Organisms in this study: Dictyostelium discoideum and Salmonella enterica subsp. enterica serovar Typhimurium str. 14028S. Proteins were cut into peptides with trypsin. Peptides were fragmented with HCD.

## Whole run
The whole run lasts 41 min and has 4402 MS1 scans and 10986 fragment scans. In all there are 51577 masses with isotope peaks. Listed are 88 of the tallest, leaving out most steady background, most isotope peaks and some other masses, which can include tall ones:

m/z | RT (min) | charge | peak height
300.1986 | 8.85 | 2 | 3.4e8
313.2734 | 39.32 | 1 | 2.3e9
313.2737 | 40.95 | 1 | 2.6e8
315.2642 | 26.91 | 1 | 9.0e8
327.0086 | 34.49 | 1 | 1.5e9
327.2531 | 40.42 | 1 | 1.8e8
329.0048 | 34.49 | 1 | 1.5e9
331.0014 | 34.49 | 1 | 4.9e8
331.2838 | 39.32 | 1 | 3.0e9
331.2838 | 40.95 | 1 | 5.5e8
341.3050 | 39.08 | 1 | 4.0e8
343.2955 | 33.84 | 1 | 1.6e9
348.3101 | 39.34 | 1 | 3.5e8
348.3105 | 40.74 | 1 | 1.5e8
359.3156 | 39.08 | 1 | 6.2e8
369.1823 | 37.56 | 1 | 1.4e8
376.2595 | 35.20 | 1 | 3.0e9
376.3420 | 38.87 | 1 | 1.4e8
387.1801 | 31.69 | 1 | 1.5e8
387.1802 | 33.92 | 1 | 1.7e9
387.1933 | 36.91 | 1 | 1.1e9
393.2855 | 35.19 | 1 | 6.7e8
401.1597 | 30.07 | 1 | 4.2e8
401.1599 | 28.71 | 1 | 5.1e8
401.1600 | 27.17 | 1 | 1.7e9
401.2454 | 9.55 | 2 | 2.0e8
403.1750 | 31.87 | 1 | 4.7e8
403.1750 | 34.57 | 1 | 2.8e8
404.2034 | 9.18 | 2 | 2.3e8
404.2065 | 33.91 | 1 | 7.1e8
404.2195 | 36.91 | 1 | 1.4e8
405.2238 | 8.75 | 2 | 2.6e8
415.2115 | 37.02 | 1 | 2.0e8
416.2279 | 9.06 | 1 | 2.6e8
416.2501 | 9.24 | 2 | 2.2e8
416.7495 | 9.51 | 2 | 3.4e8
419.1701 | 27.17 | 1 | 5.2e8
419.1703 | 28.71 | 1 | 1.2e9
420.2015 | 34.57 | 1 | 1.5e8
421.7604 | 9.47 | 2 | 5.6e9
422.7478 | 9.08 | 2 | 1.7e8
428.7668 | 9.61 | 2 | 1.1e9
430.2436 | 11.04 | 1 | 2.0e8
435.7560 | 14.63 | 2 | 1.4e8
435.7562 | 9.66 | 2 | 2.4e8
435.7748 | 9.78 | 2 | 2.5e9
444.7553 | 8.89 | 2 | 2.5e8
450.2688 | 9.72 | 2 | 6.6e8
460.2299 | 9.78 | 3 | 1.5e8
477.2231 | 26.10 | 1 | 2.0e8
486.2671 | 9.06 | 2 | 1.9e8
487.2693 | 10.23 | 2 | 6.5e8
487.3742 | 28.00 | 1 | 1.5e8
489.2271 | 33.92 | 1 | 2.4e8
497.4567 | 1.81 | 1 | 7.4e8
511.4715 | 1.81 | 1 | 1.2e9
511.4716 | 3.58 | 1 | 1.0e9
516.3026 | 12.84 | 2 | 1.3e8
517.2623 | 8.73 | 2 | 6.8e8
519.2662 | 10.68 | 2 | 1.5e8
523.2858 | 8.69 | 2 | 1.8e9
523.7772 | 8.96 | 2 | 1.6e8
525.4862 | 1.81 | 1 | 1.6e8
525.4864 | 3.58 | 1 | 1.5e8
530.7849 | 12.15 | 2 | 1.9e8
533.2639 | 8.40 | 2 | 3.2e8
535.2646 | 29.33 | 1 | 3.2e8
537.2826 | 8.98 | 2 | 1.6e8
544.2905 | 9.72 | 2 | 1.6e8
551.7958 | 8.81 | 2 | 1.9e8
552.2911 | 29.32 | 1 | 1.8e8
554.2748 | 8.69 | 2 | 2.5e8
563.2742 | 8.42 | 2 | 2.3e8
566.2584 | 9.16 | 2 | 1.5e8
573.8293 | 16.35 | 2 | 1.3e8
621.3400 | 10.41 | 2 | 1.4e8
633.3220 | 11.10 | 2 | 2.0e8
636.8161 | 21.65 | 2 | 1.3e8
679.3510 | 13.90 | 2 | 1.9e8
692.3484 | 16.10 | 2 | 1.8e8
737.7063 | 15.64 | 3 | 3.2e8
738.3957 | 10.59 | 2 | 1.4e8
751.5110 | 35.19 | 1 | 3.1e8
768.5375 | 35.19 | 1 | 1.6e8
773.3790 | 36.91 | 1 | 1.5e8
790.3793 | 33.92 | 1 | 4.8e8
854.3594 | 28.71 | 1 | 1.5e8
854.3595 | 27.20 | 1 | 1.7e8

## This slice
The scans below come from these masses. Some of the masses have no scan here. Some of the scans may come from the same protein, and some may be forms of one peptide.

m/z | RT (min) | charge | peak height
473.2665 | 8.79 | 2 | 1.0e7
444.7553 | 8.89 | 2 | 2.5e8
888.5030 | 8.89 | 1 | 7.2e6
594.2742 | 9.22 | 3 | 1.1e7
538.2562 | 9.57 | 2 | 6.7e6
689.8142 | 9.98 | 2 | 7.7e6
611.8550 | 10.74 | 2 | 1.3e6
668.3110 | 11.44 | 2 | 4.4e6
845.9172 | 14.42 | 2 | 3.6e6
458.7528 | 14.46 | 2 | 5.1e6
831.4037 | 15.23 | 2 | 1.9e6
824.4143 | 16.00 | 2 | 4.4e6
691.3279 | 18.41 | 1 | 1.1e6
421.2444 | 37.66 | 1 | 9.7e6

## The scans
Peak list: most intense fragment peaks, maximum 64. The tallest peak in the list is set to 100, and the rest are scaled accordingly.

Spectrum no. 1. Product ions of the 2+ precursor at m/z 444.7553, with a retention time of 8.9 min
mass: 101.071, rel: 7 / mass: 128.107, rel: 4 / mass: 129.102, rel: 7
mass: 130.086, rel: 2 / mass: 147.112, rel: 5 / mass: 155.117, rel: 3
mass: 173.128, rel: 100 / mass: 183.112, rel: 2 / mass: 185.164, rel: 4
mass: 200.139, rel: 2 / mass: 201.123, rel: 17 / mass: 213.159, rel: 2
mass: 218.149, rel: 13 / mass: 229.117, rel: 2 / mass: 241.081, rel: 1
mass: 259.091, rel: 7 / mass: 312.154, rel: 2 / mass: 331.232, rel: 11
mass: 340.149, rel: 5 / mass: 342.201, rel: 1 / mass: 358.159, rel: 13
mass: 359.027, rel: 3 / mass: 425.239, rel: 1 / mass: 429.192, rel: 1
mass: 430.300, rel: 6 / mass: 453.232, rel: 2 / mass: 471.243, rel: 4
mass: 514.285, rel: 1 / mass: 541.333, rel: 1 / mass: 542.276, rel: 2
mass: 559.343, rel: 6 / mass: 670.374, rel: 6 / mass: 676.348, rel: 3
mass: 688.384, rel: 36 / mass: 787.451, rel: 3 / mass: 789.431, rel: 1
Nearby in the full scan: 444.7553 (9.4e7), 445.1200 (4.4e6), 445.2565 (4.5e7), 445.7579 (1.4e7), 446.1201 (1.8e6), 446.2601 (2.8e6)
Annotated peaks: 129.102 [y1-H2O] | 130.086 [y1-NH3] | 147.112 [y1] | 173.128 [a2] | 183.112 [b2-H2O] | 185.164 [internal-VL-CO] | 200.139 [y2-H2O] | 201.123 [b2] | 213.159 [internal-VL] | 218.149 [y2] | 229.117 [internal-VE] | 241.081 [internal-EE-H2O] | 259.091 [internal-EE] | 312.154 [b3-H2O] | 331.232 [y3] | 340.149 [internal-VEE-H2O] | 342.201 [internal-EVL] | 358.159 [internal-VEE] | 430.300 [y4] | 471.243 [internal-EEVL] | 541.333 [y5-H2O] | 559.343 [y5] | 670.374 [y6-H2O] | 688.384 [y6] | 787.451 [y7]
Hits: {"TVEEVLAK": 0.99}

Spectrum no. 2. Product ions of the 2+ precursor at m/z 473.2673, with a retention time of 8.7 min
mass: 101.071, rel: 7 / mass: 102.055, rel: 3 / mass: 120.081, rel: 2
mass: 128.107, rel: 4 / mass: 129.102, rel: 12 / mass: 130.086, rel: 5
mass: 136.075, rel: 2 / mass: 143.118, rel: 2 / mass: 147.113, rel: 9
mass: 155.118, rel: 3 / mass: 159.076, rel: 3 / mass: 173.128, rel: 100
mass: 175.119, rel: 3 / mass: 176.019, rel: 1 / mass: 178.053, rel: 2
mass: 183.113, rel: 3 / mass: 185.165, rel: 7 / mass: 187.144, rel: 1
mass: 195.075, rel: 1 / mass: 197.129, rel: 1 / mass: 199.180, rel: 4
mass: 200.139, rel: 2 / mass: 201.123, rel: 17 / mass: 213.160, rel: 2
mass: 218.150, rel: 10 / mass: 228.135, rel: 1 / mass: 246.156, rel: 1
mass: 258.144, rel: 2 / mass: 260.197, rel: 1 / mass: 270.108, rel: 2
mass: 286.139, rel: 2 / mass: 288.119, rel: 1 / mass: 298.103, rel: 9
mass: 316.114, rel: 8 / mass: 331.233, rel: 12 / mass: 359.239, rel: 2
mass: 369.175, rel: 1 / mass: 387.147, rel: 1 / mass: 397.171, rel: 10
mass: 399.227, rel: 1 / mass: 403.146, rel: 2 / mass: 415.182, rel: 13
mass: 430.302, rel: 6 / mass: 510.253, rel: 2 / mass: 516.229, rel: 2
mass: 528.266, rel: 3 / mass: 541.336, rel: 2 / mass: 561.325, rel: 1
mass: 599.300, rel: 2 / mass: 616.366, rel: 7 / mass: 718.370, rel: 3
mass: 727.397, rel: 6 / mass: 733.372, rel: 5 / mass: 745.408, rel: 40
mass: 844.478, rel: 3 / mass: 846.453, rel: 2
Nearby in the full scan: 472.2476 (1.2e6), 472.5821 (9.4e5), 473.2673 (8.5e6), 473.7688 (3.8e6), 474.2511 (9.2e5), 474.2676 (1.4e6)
Compared with scan 1, this peptide measures about 57.02 Da heavier. Shared peaks include that scan's b2, y1, y2, y3 and y4. Shifted by that mass: that scan's y5 to 616.366, y6 to 745.408, y7 to 844.478.
Annotated peaks: 102.055 [imm(E)] | 129.102 [y1-H2O] | 130.086 [y1-NH3] | 147.113 [y1] | 173.128 [a2] | 183.113 [b2-H2O] | 185.165 [internal-VL-CO] | 200.139 [y2-H2O] | 201.123 [b2] | 213.160 [internal-VL] | 218.150 [y2] | 258.144 [internal-E(cam)V-CO] | 286.139 [internal-E(cam)V] | 288.119 [internal-EE(cam)-CO] | 298.103 [internal-EE(cam)-H2O] | 316.114 [internal-EE(cam)] | 331.233 [y3] | 397.171 [internal-VEE(cam)-H2O] | 415.182 [internal-VEE(cam)] | 430.302 [y4] | 516.229 [b4] | 528.266 [internal-EE(cam)VL] | 616.366 [y5] | 727.397 [y6-H2O] | 745.408 [y6] | 844.478 [y7]
Hits: {"TVEE(cam)VLAK": 0.65, "TVE(cam)EVLAK": 0.25}
Positional isomers that this scan does not fully resolve.

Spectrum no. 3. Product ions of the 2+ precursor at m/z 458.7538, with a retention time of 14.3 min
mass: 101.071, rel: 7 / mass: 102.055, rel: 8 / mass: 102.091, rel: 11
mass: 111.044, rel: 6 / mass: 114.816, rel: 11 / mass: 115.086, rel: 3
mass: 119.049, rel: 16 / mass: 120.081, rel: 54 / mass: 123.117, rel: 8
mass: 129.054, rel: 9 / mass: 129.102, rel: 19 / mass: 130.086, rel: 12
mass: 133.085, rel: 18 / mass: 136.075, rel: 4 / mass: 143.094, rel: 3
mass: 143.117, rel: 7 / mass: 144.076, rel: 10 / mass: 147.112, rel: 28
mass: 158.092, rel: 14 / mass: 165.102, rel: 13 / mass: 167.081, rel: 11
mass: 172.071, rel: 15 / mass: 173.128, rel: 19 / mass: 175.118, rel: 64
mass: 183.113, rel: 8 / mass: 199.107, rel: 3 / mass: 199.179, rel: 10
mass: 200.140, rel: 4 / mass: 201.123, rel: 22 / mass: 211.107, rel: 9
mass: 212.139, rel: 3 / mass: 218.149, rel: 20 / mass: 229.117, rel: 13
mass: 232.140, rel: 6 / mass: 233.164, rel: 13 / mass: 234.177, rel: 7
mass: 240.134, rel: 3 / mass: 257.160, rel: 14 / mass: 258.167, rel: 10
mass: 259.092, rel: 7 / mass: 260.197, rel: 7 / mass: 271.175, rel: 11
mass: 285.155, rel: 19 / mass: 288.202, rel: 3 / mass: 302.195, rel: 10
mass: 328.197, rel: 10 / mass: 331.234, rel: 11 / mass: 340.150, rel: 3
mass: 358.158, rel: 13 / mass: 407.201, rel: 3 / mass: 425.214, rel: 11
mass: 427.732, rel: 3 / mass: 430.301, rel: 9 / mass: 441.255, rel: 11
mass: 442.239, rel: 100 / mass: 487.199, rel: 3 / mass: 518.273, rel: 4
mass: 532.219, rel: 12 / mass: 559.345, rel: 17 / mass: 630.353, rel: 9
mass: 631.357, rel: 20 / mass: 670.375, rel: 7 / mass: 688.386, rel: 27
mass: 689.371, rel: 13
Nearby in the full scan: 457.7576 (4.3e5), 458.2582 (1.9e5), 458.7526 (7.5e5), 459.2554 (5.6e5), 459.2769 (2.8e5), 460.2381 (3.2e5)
Relative to scan 1, this peptide measures about 28.00 Da heavier. Shared peaks include that scan's y1, y2, y3, y4, y5 and y6. Shifted by that mass: that scan's b2 to 229.117.
Annotated peaks: 102.055 [a1] | 129.102 [y1-H2O] | 130.086 [y1-NH3] | 147.112 [y1] | 200.140 [y2-H2O] | 201.123 [a2] | 211.107 [b2-H2O] | 218.149 [y2] | 229.117 [b2] | 331.234 [y3] | 340.150 [b3-H2O] | 358.158 [b3] | 430.301 [y4] | 487.199 [b4] | 559.345 [y5] | 670.375 [y6-H2O] | 688.386 [y6]
Hits: {"(fo)-TVEEVLAK": 0.80, "T(fo)VEEVLAK": 0.05}
Positional isomers that this scan does not fully resolve.

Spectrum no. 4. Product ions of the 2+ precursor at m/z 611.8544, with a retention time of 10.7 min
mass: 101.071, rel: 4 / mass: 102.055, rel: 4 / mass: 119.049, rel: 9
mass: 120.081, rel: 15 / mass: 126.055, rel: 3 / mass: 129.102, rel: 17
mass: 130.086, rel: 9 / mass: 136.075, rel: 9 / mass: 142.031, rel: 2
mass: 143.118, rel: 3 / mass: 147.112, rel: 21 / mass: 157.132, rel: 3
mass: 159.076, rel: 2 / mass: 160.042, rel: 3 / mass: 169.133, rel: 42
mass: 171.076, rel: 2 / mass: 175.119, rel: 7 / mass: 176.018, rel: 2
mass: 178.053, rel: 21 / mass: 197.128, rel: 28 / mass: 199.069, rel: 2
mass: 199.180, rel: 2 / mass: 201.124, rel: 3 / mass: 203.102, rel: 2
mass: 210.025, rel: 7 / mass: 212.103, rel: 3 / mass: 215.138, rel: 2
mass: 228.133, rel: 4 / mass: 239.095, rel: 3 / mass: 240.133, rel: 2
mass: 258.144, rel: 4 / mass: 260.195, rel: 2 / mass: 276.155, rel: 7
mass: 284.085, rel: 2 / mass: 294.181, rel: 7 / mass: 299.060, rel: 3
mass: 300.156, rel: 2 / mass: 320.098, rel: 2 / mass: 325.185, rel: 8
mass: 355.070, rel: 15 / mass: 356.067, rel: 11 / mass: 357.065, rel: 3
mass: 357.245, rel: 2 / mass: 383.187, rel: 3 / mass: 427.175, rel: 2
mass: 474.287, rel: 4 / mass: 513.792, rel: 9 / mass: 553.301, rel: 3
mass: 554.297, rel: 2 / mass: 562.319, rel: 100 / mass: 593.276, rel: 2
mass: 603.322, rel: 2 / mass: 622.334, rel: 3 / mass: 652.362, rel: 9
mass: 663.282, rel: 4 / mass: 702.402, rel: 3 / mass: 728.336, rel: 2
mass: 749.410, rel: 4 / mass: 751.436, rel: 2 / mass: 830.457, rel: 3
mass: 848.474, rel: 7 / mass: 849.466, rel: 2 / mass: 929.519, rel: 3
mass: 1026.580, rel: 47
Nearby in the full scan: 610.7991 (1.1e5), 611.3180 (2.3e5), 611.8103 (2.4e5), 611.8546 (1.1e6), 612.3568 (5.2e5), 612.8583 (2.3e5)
Annotated peaks: 101.071 [imm(Q)] | 102.055 [imm(E)] | 129.102 [y1-H2O] | 130.086 [y1-NH3] | 147.112 [y1] | 169.133 [a2] | 197.128 [b2] | 228.133 [internal-VQ] | 258.144 [y2-H2O] | 276.155 [y2] | 294.181 [b3] | 325.185 [internal-PVQ] | 474.287 [y4] | 513.792 [y9²⁺] | 562.319 [y10²⁺] | 652.362 [internal-PVQVEV] | 702.402 [y6] | 749.410 [b7] | 830.457 [y7] | 848.474 [b8] | 929.519 [y8] | 1026.580 [y9]
Hits: {"VPPVQVEVVEK": 0.99}

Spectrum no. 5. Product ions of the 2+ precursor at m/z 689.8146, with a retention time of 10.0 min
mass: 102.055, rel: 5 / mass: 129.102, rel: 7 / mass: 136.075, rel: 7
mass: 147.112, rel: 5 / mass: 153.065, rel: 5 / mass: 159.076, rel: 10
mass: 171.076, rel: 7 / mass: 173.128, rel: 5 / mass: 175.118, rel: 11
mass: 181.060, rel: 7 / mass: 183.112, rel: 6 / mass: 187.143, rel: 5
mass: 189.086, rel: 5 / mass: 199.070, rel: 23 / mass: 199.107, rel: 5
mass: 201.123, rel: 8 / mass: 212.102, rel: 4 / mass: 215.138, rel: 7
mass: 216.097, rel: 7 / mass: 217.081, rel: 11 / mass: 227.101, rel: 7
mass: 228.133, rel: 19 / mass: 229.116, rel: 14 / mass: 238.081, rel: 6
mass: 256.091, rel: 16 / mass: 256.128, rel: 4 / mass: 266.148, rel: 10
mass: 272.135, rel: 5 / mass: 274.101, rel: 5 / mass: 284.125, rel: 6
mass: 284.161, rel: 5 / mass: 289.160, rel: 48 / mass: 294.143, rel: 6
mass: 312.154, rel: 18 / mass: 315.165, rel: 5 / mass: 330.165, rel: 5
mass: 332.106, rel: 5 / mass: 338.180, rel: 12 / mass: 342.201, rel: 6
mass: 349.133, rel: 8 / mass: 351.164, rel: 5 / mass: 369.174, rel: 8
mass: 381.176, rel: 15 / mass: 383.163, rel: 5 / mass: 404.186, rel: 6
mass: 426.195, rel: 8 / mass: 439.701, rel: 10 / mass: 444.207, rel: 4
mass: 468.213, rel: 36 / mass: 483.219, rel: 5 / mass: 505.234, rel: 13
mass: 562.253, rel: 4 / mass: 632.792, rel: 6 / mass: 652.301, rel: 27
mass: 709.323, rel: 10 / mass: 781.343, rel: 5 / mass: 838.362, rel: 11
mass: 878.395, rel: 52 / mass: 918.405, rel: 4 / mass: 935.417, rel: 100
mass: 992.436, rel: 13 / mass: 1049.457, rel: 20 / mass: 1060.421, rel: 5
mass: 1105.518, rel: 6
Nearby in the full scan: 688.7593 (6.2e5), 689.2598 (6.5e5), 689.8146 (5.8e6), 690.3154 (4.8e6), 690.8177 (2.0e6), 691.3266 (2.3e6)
Annotated peaks: none
Hits: no peptide assigned

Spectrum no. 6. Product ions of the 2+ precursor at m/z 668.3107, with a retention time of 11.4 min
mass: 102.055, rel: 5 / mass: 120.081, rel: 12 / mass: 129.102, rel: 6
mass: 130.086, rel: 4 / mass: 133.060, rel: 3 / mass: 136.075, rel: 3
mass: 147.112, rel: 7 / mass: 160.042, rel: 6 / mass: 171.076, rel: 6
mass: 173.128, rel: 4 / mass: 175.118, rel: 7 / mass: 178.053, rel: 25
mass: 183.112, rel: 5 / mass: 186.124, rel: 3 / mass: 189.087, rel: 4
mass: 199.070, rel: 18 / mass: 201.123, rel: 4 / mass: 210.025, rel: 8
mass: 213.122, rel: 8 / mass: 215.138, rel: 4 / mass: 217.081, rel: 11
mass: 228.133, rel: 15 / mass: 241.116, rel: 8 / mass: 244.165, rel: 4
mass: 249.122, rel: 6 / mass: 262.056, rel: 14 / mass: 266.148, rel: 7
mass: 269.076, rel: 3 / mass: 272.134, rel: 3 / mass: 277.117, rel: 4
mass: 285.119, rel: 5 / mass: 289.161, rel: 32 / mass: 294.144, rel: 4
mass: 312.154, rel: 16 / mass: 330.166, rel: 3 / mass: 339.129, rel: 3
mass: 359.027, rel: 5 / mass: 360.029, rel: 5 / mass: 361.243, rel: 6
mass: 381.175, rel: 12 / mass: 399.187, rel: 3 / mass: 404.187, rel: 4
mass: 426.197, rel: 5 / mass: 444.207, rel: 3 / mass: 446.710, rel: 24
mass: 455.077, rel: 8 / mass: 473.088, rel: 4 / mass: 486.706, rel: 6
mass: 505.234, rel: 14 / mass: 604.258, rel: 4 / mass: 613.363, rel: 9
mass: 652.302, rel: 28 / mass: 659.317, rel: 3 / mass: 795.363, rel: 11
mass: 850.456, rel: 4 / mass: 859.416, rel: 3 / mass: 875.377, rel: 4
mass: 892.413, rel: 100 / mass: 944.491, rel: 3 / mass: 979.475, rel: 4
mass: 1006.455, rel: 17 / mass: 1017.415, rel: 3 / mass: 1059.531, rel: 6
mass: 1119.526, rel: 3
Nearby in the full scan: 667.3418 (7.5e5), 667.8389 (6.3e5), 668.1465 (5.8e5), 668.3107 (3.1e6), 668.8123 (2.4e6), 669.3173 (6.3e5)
Annotated peaks: 102.055 [a1] | 120.081 [imm(F)] | 173.128 [internal-SL-CO] | 175.118 [y1] | 183.112 [internal-SL-H2O] | 189.087 [a2] | 199.070 [b2-H2O] | 201.123 [internal-SL] | 213.122 [internal-PE(me)-CO] | 217.081 [b2] | 228.133 [internal-LN] | 241.116 [internal-PE(me)] | 249.122 [internal-FT] | 272.134 [y2-NH3] | 289.161 [y2] | 312.154 [b3-H2O] | 330.166 [b3] | 404.187 [y3] | 426.197 [b4-H2O] | 444.207 [b4] | 446.710 [y7²⁺] | 505.234 [y4] | 604.258 [internal-PE(me)FTD] | 652.302 [y5] | 795.363 [y6] | 892.413 [y7] | 1006.455 [y8]
Hits: {"ESLNPE(me)FTDNR": 0.90}

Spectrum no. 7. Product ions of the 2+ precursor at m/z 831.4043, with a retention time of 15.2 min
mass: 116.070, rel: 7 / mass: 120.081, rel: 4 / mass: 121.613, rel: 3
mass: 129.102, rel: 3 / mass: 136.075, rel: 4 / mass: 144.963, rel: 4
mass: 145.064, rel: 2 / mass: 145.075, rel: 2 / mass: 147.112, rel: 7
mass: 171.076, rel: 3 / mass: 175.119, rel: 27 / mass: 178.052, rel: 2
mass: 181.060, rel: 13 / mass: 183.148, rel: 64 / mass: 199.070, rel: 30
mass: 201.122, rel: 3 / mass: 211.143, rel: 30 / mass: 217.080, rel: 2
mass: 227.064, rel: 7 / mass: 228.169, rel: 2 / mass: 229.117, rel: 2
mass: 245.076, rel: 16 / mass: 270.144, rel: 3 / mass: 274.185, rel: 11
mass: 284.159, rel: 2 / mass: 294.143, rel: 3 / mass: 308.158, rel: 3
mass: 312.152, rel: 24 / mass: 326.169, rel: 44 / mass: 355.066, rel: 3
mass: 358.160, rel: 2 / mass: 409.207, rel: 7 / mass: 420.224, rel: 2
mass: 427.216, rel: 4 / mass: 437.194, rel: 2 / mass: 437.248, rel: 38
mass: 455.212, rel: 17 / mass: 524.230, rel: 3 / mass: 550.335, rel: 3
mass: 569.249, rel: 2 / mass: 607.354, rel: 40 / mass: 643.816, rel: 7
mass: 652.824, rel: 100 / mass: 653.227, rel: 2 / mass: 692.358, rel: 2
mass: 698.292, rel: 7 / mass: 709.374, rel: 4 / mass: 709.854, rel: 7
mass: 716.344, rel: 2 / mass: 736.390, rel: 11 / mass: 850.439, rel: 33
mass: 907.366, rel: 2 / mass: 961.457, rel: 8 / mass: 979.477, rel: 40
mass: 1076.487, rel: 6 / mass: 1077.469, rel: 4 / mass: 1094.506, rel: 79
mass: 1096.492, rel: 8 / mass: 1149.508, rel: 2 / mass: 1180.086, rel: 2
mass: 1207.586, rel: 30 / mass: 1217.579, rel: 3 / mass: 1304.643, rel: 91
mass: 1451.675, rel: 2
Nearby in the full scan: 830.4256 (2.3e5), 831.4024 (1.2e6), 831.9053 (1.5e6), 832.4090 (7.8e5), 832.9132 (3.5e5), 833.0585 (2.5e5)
Annotated peaks: 136.075 [imm(Y)] | 175.119 [y1] | 183.148 [internal-IP-CO] | 201.122 [internal-SI] | 211.143 [internal-IP] | 217.080 [a2] | 227.064 [b2-H2O] | 229.117 [internal-LD] | 245.076 [b2] | 274.185 [y2] | 326.169 [internal-PLD] | 358.160 [b3] | 420.224 [y3-NH3] | 427.216 [a4] | 437.248 [y3] | 455.212 [b4] | 550.335 [y4] | 607.354 [y5] | 643.816 [y11-H2O²⁺] | 652.824 [y11²⁺] | 698.292 [internal-PLDENE] | 709.374 [y12²⁺] | 736.390 [y6] | 850.439 [y7] | 979.477 [y8] | 1076.487 [y9-H2O] | 1094.506 [y9] | 1207.586 [y10] | 1304.643 [y11]
Hits: {"(fo)-ESIPLDENEGIYVR": 0.45, "ES(fo)IPLDENEGIYVR": 0.45}
Positional isomers that this scan does not fully resolve.

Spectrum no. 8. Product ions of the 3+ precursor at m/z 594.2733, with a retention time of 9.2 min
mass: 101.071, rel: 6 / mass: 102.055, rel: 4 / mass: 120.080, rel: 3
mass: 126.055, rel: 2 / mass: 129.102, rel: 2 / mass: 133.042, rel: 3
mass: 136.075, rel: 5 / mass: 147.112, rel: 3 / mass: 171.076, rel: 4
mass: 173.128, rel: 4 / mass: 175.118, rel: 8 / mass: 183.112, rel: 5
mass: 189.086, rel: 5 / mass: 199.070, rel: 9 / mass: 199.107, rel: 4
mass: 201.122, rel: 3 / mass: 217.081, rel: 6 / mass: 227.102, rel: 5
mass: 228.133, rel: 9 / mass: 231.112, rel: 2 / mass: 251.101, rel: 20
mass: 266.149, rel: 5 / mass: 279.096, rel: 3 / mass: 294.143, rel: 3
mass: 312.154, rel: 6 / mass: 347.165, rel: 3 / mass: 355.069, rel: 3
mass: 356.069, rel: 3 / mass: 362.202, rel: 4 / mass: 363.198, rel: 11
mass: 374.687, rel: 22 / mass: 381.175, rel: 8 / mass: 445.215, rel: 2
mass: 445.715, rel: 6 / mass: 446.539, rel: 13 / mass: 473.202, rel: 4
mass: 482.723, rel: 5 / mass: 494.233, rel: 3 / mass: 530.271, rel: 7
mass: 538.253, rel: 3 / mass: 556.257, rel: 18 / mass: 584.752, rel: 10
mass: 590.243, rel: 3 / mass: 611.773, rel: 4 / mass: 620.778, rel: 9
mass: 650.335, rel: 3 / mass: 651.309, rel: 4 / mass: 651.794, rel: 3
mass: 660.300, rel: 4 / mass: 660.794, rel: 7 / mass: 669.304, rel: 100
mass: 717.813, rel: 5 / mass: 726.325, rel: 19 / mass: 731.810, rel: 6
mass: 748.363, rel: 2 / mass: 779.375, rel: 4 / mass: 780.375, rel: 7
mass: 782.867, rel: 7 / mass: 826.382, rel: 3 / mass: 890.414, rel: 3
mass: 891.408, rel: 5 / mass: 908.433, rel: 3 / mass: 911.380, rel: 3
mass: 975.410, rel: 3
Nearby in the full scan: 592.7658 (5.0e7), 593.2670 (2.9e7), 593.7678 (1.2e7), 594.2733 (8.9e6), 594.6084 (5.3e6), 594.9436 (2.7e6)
Relative to scan 6, the neutral mass is about 445.19 Da heavier. The peaks in common include scan 6's b2 and y1. Shifted by that mass, divided by the ion's charge: scan 6's y7²⁺ to 669.304 (y11²⁺ here).
Annotated peaks: 102.055 [a1] | 120.080 [imm(F)] | 173.128 [internal-SL-CO] | 175.118 [y1] | 183.112 [internal-SL-H2O] | 189.086 [a2] | 199.070 [b2-H2O] | 199.107 [internal-PE-CO] | 201.122 [internal-SL] | 217.081 [b2] | 227.102 [internal-PE] | 228.133 [internal-LN] | 312.154 [b3-H2O] | 363.198 [y3] | 374.687 [y6²⁺] | 482.723 [y8²⁺] | 556.257 [y9²⁺] | 590.243 [internal-PEFTD] | 611.773 [y10-H2O²⁺] | 620.778 [y10²⁺] | 660.300 [y11-H2O²⁺] | 660.794 [y11-NH3²⁺] | 669.304 [y11²⁺] | 717.813 [y12-NH3²⁺] | 726.325 [y12²⁺] | 748.363 [y6] | 782.867 [y13²⁺] | 826.382 [y14²⁺]
Hits: {"ESLNPEFTDNRDSTR": 0.99}

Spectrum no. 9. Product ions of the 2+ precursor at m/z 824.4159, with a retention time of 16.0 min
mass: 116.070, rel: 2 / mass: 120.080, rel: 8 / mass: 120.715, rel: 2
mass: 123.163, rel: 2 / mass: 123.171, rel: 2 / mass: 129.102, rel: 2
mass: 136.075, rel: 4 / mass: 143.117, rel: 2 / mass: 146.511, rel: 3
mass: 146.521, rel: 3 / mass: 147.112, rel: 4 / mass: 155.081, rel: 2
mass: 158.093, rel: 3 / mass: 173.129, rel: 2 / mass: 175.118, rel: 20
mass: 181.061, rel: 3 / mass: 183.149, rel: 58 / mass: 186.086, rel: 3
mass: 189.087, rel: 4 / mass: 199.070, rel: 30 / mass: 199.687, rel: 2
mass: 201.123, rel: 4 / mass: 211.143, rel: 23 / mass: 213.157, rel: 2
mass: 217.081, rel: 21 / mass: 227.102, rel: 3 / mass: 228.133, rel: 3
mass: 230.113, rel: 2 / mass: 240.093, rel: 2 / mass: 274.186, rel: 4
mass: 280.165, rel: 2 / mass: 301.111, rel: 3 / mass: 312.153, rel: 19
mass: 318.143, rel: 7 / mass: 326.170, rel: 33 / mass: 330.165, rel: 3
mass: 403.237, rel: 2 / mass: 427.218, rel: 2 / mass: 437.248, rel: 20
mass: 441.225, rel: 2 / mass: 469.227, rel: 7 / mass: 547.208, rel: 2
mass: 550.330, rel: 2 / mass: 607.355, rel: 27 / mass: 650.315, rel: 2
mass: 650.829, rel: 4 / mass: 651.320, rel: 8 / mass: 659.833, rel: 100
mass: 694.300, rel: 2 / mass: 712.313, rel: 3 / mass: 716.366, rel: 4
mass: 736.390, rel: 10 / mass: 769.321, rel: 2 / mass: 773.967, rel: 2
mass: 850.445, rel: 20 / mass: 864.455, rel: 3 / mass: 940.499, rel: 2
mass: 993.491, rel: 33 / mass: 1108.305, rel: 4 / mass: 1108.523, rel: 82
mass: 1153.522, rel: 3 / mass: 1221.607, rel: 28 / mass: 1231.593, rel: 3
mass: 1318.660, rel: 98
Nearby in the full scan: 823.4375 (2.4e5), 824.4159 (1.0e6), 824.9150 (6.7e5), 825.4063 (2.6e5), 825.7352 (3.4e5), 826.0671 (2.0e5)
Annotated peaks: 136.075 [imm(Y)] | 158.093 [y1-NH3] | 173.129 [internal-SI-CO] | 175.118 [y1] | 183.149 [internal-IP-CO] | 189.087 [a2] | 199.070 [b2-H2O] | 201.123 [internal-SI] | 211.143 [internal-IP] | 217.081 [b2] | 274.186 [y2] | 301.111 [internal-NEG] | 312.153 [b3-H2O] | 326.170 [internal-PLD] | 330.165 [b3] | 427.218 [b4] | 437.248 [y3] | 469.227 [internal-PLDE(me)] | 550.330 [y4] | 607.355 [y5] | 650.829 [y11-H2O²⁺] | 651.320 [y11-NH3²⁺] | 659.833 [y11²⁺] | 712.313 [internal-PLDE(me)NE] | 736.390 [y6] | 850.445 [y7] | 993.491 [y8] | 1108.523 [y9] | 1221.607 [y10] | 1318.660 [y11]
Hits: {"ESIPLDE(me)NEGIYVR": 0.90}

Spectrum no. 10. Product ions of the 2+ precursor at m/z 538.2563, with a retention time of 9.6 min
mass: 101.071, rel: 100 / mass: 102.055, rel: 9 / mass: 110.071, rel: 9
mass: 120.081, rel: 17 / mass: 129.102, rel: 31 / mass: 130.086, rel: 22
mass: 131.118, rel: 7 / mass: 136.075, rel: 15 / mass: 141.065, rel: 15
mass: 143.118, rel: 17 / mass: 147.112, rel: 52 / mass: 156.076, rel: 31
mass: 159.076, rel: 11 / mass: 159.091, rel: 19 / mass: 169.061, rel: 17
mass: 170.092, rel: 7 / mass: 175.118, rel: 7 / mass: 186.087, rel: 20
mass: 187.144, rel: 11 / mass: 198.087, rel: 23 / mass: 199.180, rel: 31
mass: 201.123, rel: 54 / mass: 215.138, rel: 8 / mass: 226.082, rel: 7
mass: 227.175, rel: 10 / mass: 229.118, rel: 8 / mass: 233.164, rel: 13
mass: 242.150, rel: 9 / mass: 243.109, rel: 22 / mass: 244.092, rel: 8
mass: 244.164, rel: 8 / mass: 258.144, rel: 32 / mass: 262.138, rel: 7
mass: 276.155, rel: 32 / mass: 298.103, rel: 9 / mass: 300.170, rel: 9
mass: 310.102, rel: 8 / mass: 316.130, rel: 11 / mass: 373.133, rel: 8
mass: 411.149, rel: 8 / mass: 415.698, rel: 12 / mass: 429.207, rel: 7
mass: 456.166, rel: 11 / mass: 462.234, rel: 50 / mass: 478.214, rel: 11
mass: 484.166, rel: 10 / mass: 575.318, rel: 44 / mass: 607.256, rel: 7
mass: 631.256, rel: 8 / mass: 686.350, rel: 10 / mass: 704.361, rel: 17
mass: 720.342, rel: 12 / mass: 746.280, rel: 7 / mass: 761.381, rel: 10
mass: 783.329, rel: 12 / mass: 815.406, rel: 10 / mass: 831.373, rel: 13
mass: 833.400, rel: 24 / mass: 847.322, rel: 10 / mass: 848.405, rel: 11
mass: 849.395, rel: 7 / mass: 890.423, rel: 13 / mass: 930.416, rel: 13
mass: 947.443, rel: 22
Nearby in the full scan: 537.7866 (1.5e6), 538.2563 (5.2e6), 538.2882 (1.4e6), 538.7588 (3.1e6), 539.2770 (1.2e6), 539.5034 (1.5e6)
Annotated peaks: 101.071 [a1] | 102.055 [imm(E)] | 129.102 [y1-H2O] | 130.086 [y1-NH3] | 147.112 [y1] | 159.091 [imm(W)] | 226.082 [b2-NH3] | 243.109 [b2] | 244.092 [internal-NE] | 258.144 [y2-H2O] | 276.155 [y2] | 300.170 [internal-LW] | 316.130 [internal-WE] | 373.133 [internal-NEE] | 462.234 [y3] | 484.166 [b4-NH3] | 575.318 [y4] | 686.350 [y5-H2O] | 704.361 [y5] | 783.329 [b6-NH3] | 833.400 [y6] | 930.416 [y7-NH3] | 947.443 [y7]
Hits: {"(cam)-ANEELWEK": 0.80}

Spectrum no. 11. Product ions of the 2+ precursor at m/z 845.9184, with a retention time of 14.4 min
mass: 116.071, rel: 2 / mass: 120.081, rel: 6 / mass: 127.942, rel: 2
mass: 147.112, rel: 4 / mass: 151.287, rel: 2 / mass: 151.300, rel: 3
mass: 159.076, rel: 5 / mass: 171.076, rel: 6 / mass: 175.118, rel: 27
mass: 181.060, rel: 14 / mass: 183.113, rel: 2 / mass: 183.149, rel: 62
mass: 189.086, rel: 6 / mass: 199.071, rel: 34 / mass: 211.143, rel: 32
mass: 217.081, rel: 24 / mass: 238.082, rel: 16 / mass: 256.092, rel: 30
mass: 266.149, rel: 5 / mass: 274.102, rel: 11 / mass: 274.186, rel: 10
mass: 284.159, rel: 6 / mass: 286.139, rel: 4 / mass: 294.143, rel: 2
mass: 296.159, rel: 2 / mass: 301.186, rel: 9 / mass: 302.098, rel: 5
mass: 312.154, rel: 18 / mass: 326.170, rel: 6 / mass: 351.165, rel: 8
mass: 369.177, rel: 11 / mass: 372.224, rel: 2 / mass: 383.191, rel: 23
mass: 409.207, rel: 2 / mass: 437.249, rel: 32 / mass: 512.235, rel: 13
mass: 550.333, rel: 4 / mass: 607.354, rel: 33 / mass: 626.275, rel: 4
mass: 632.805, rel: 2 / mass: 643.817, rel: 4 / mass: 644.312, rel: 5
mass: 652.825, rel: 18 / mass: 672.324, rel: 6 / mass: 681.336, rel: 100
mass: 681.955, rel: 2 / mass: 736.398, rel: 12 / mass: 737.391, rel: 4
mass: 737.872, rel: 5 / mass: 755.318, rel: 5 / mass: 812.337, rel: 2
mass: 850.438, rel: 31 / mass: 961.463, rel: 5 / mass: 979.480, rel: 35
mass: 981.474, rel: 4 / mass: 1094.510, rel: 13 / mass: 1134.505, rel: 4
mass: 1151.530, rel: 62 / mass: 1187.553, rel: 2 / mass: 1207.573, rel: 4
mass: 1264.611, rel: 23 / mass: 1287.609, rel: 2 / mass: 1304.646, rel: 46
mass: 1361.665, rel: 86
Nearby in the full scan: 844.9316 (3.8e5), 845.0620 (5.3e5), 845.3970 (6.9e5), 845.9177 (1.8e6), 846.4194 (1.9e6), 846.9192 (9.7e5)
Against scan 9, this peptide measures about 43.01 Da heavier. Recurring here: scan 9's b2, y1, y2, y3, y4, y5, y6 and y7. Shifted by that mass, divided by the ion's charge: scan 9's y9 to 1151.530, y10 to 1264.611, y11 to 1361.665, y11²⁺ to 681.336.
Annotated peaks: 175.118 [y1] | 183.149 [internal-IP-CO] | 189.086 [a2] | 199.071 [b2-H2O] | 211.143 [internal-IP] | 217.081 [b2] | 274.102 [internal-D(cam)E-CO] | 274.186 [y2] | 286.139 [internal-LD(cam)] | 302.098 [internal-D(cam)E] | 312.154 [b3-H2O] | 383.191 [internal-PLD(cam)] | 409.207 [b4-H2O] | 437.249 [y3] | 512.235 [internal-PLD(cam)E] | 550.333 [y4] | 607.354 [y5] | 626.275 [internal-PLD(cam)EN] | 632.805 [y10²⁺] | 681.336 [y11²⁺] | 736.398 [y6] | 737.872 [y12²⁺] | 755.318 [internal-PLD(cam)ENE] | 850.438 [y7] | 961.463 [y8-H2O] | 979.480 [y8] | 1134.505 [y9-NH3] | 1151.530 [y9] | 1264.611 [y10] | 1361.665 [y11]
Hits: {"ESIPLD(cam)ENEGIYVR": 0.75}

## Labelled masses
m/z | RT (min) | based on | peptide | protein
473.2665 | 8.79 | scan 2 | TVEE(cam)VLAK (site uncertain) | mvpA
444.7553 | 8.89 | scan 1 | TVEEVLAK | mvpA
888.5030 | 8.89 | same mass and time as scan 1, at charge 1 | TVEEVLAK | mvpA
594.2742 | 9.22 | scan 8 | ESLNPEFTDNRDSTR | mvpA
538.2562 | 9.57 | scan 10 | (cam)-ANEELWEK (uncertain) | mvpA, if the peptide is right
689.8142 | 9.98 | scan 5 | unlabelled | -
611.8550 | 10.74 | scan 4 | VPPVQVEVVEK | mvpA
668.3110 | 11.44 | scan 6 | ESLNPE(me)FTDNR | mvpA
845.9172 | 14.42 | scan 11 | ESIPLD(cam)ENEGIYVR (uncertain) | mvpA, if the peptide is right
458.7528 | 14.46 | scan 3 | (fo)-TVEEVLAK (site uncertain) | mvpA
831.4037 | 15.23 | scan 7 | (fo)-ESIPLDENEGIYVR (site uncertain) | mvpA
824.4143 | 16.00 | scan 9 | ESIPLDE(me)NEGIYVR | mvpA
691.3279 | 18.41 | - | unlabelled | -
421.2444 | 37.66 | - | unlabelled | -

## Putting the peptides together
- Scans 1, 2, 3, 4, 6, 7, 8 and 9: 5 peptides of Major vault protein alpha (mvpA, P34118). These scans cover residues 363-373, 375-388 and 419-441 of its 843 residues. Scans 10 and 11 may belong here too.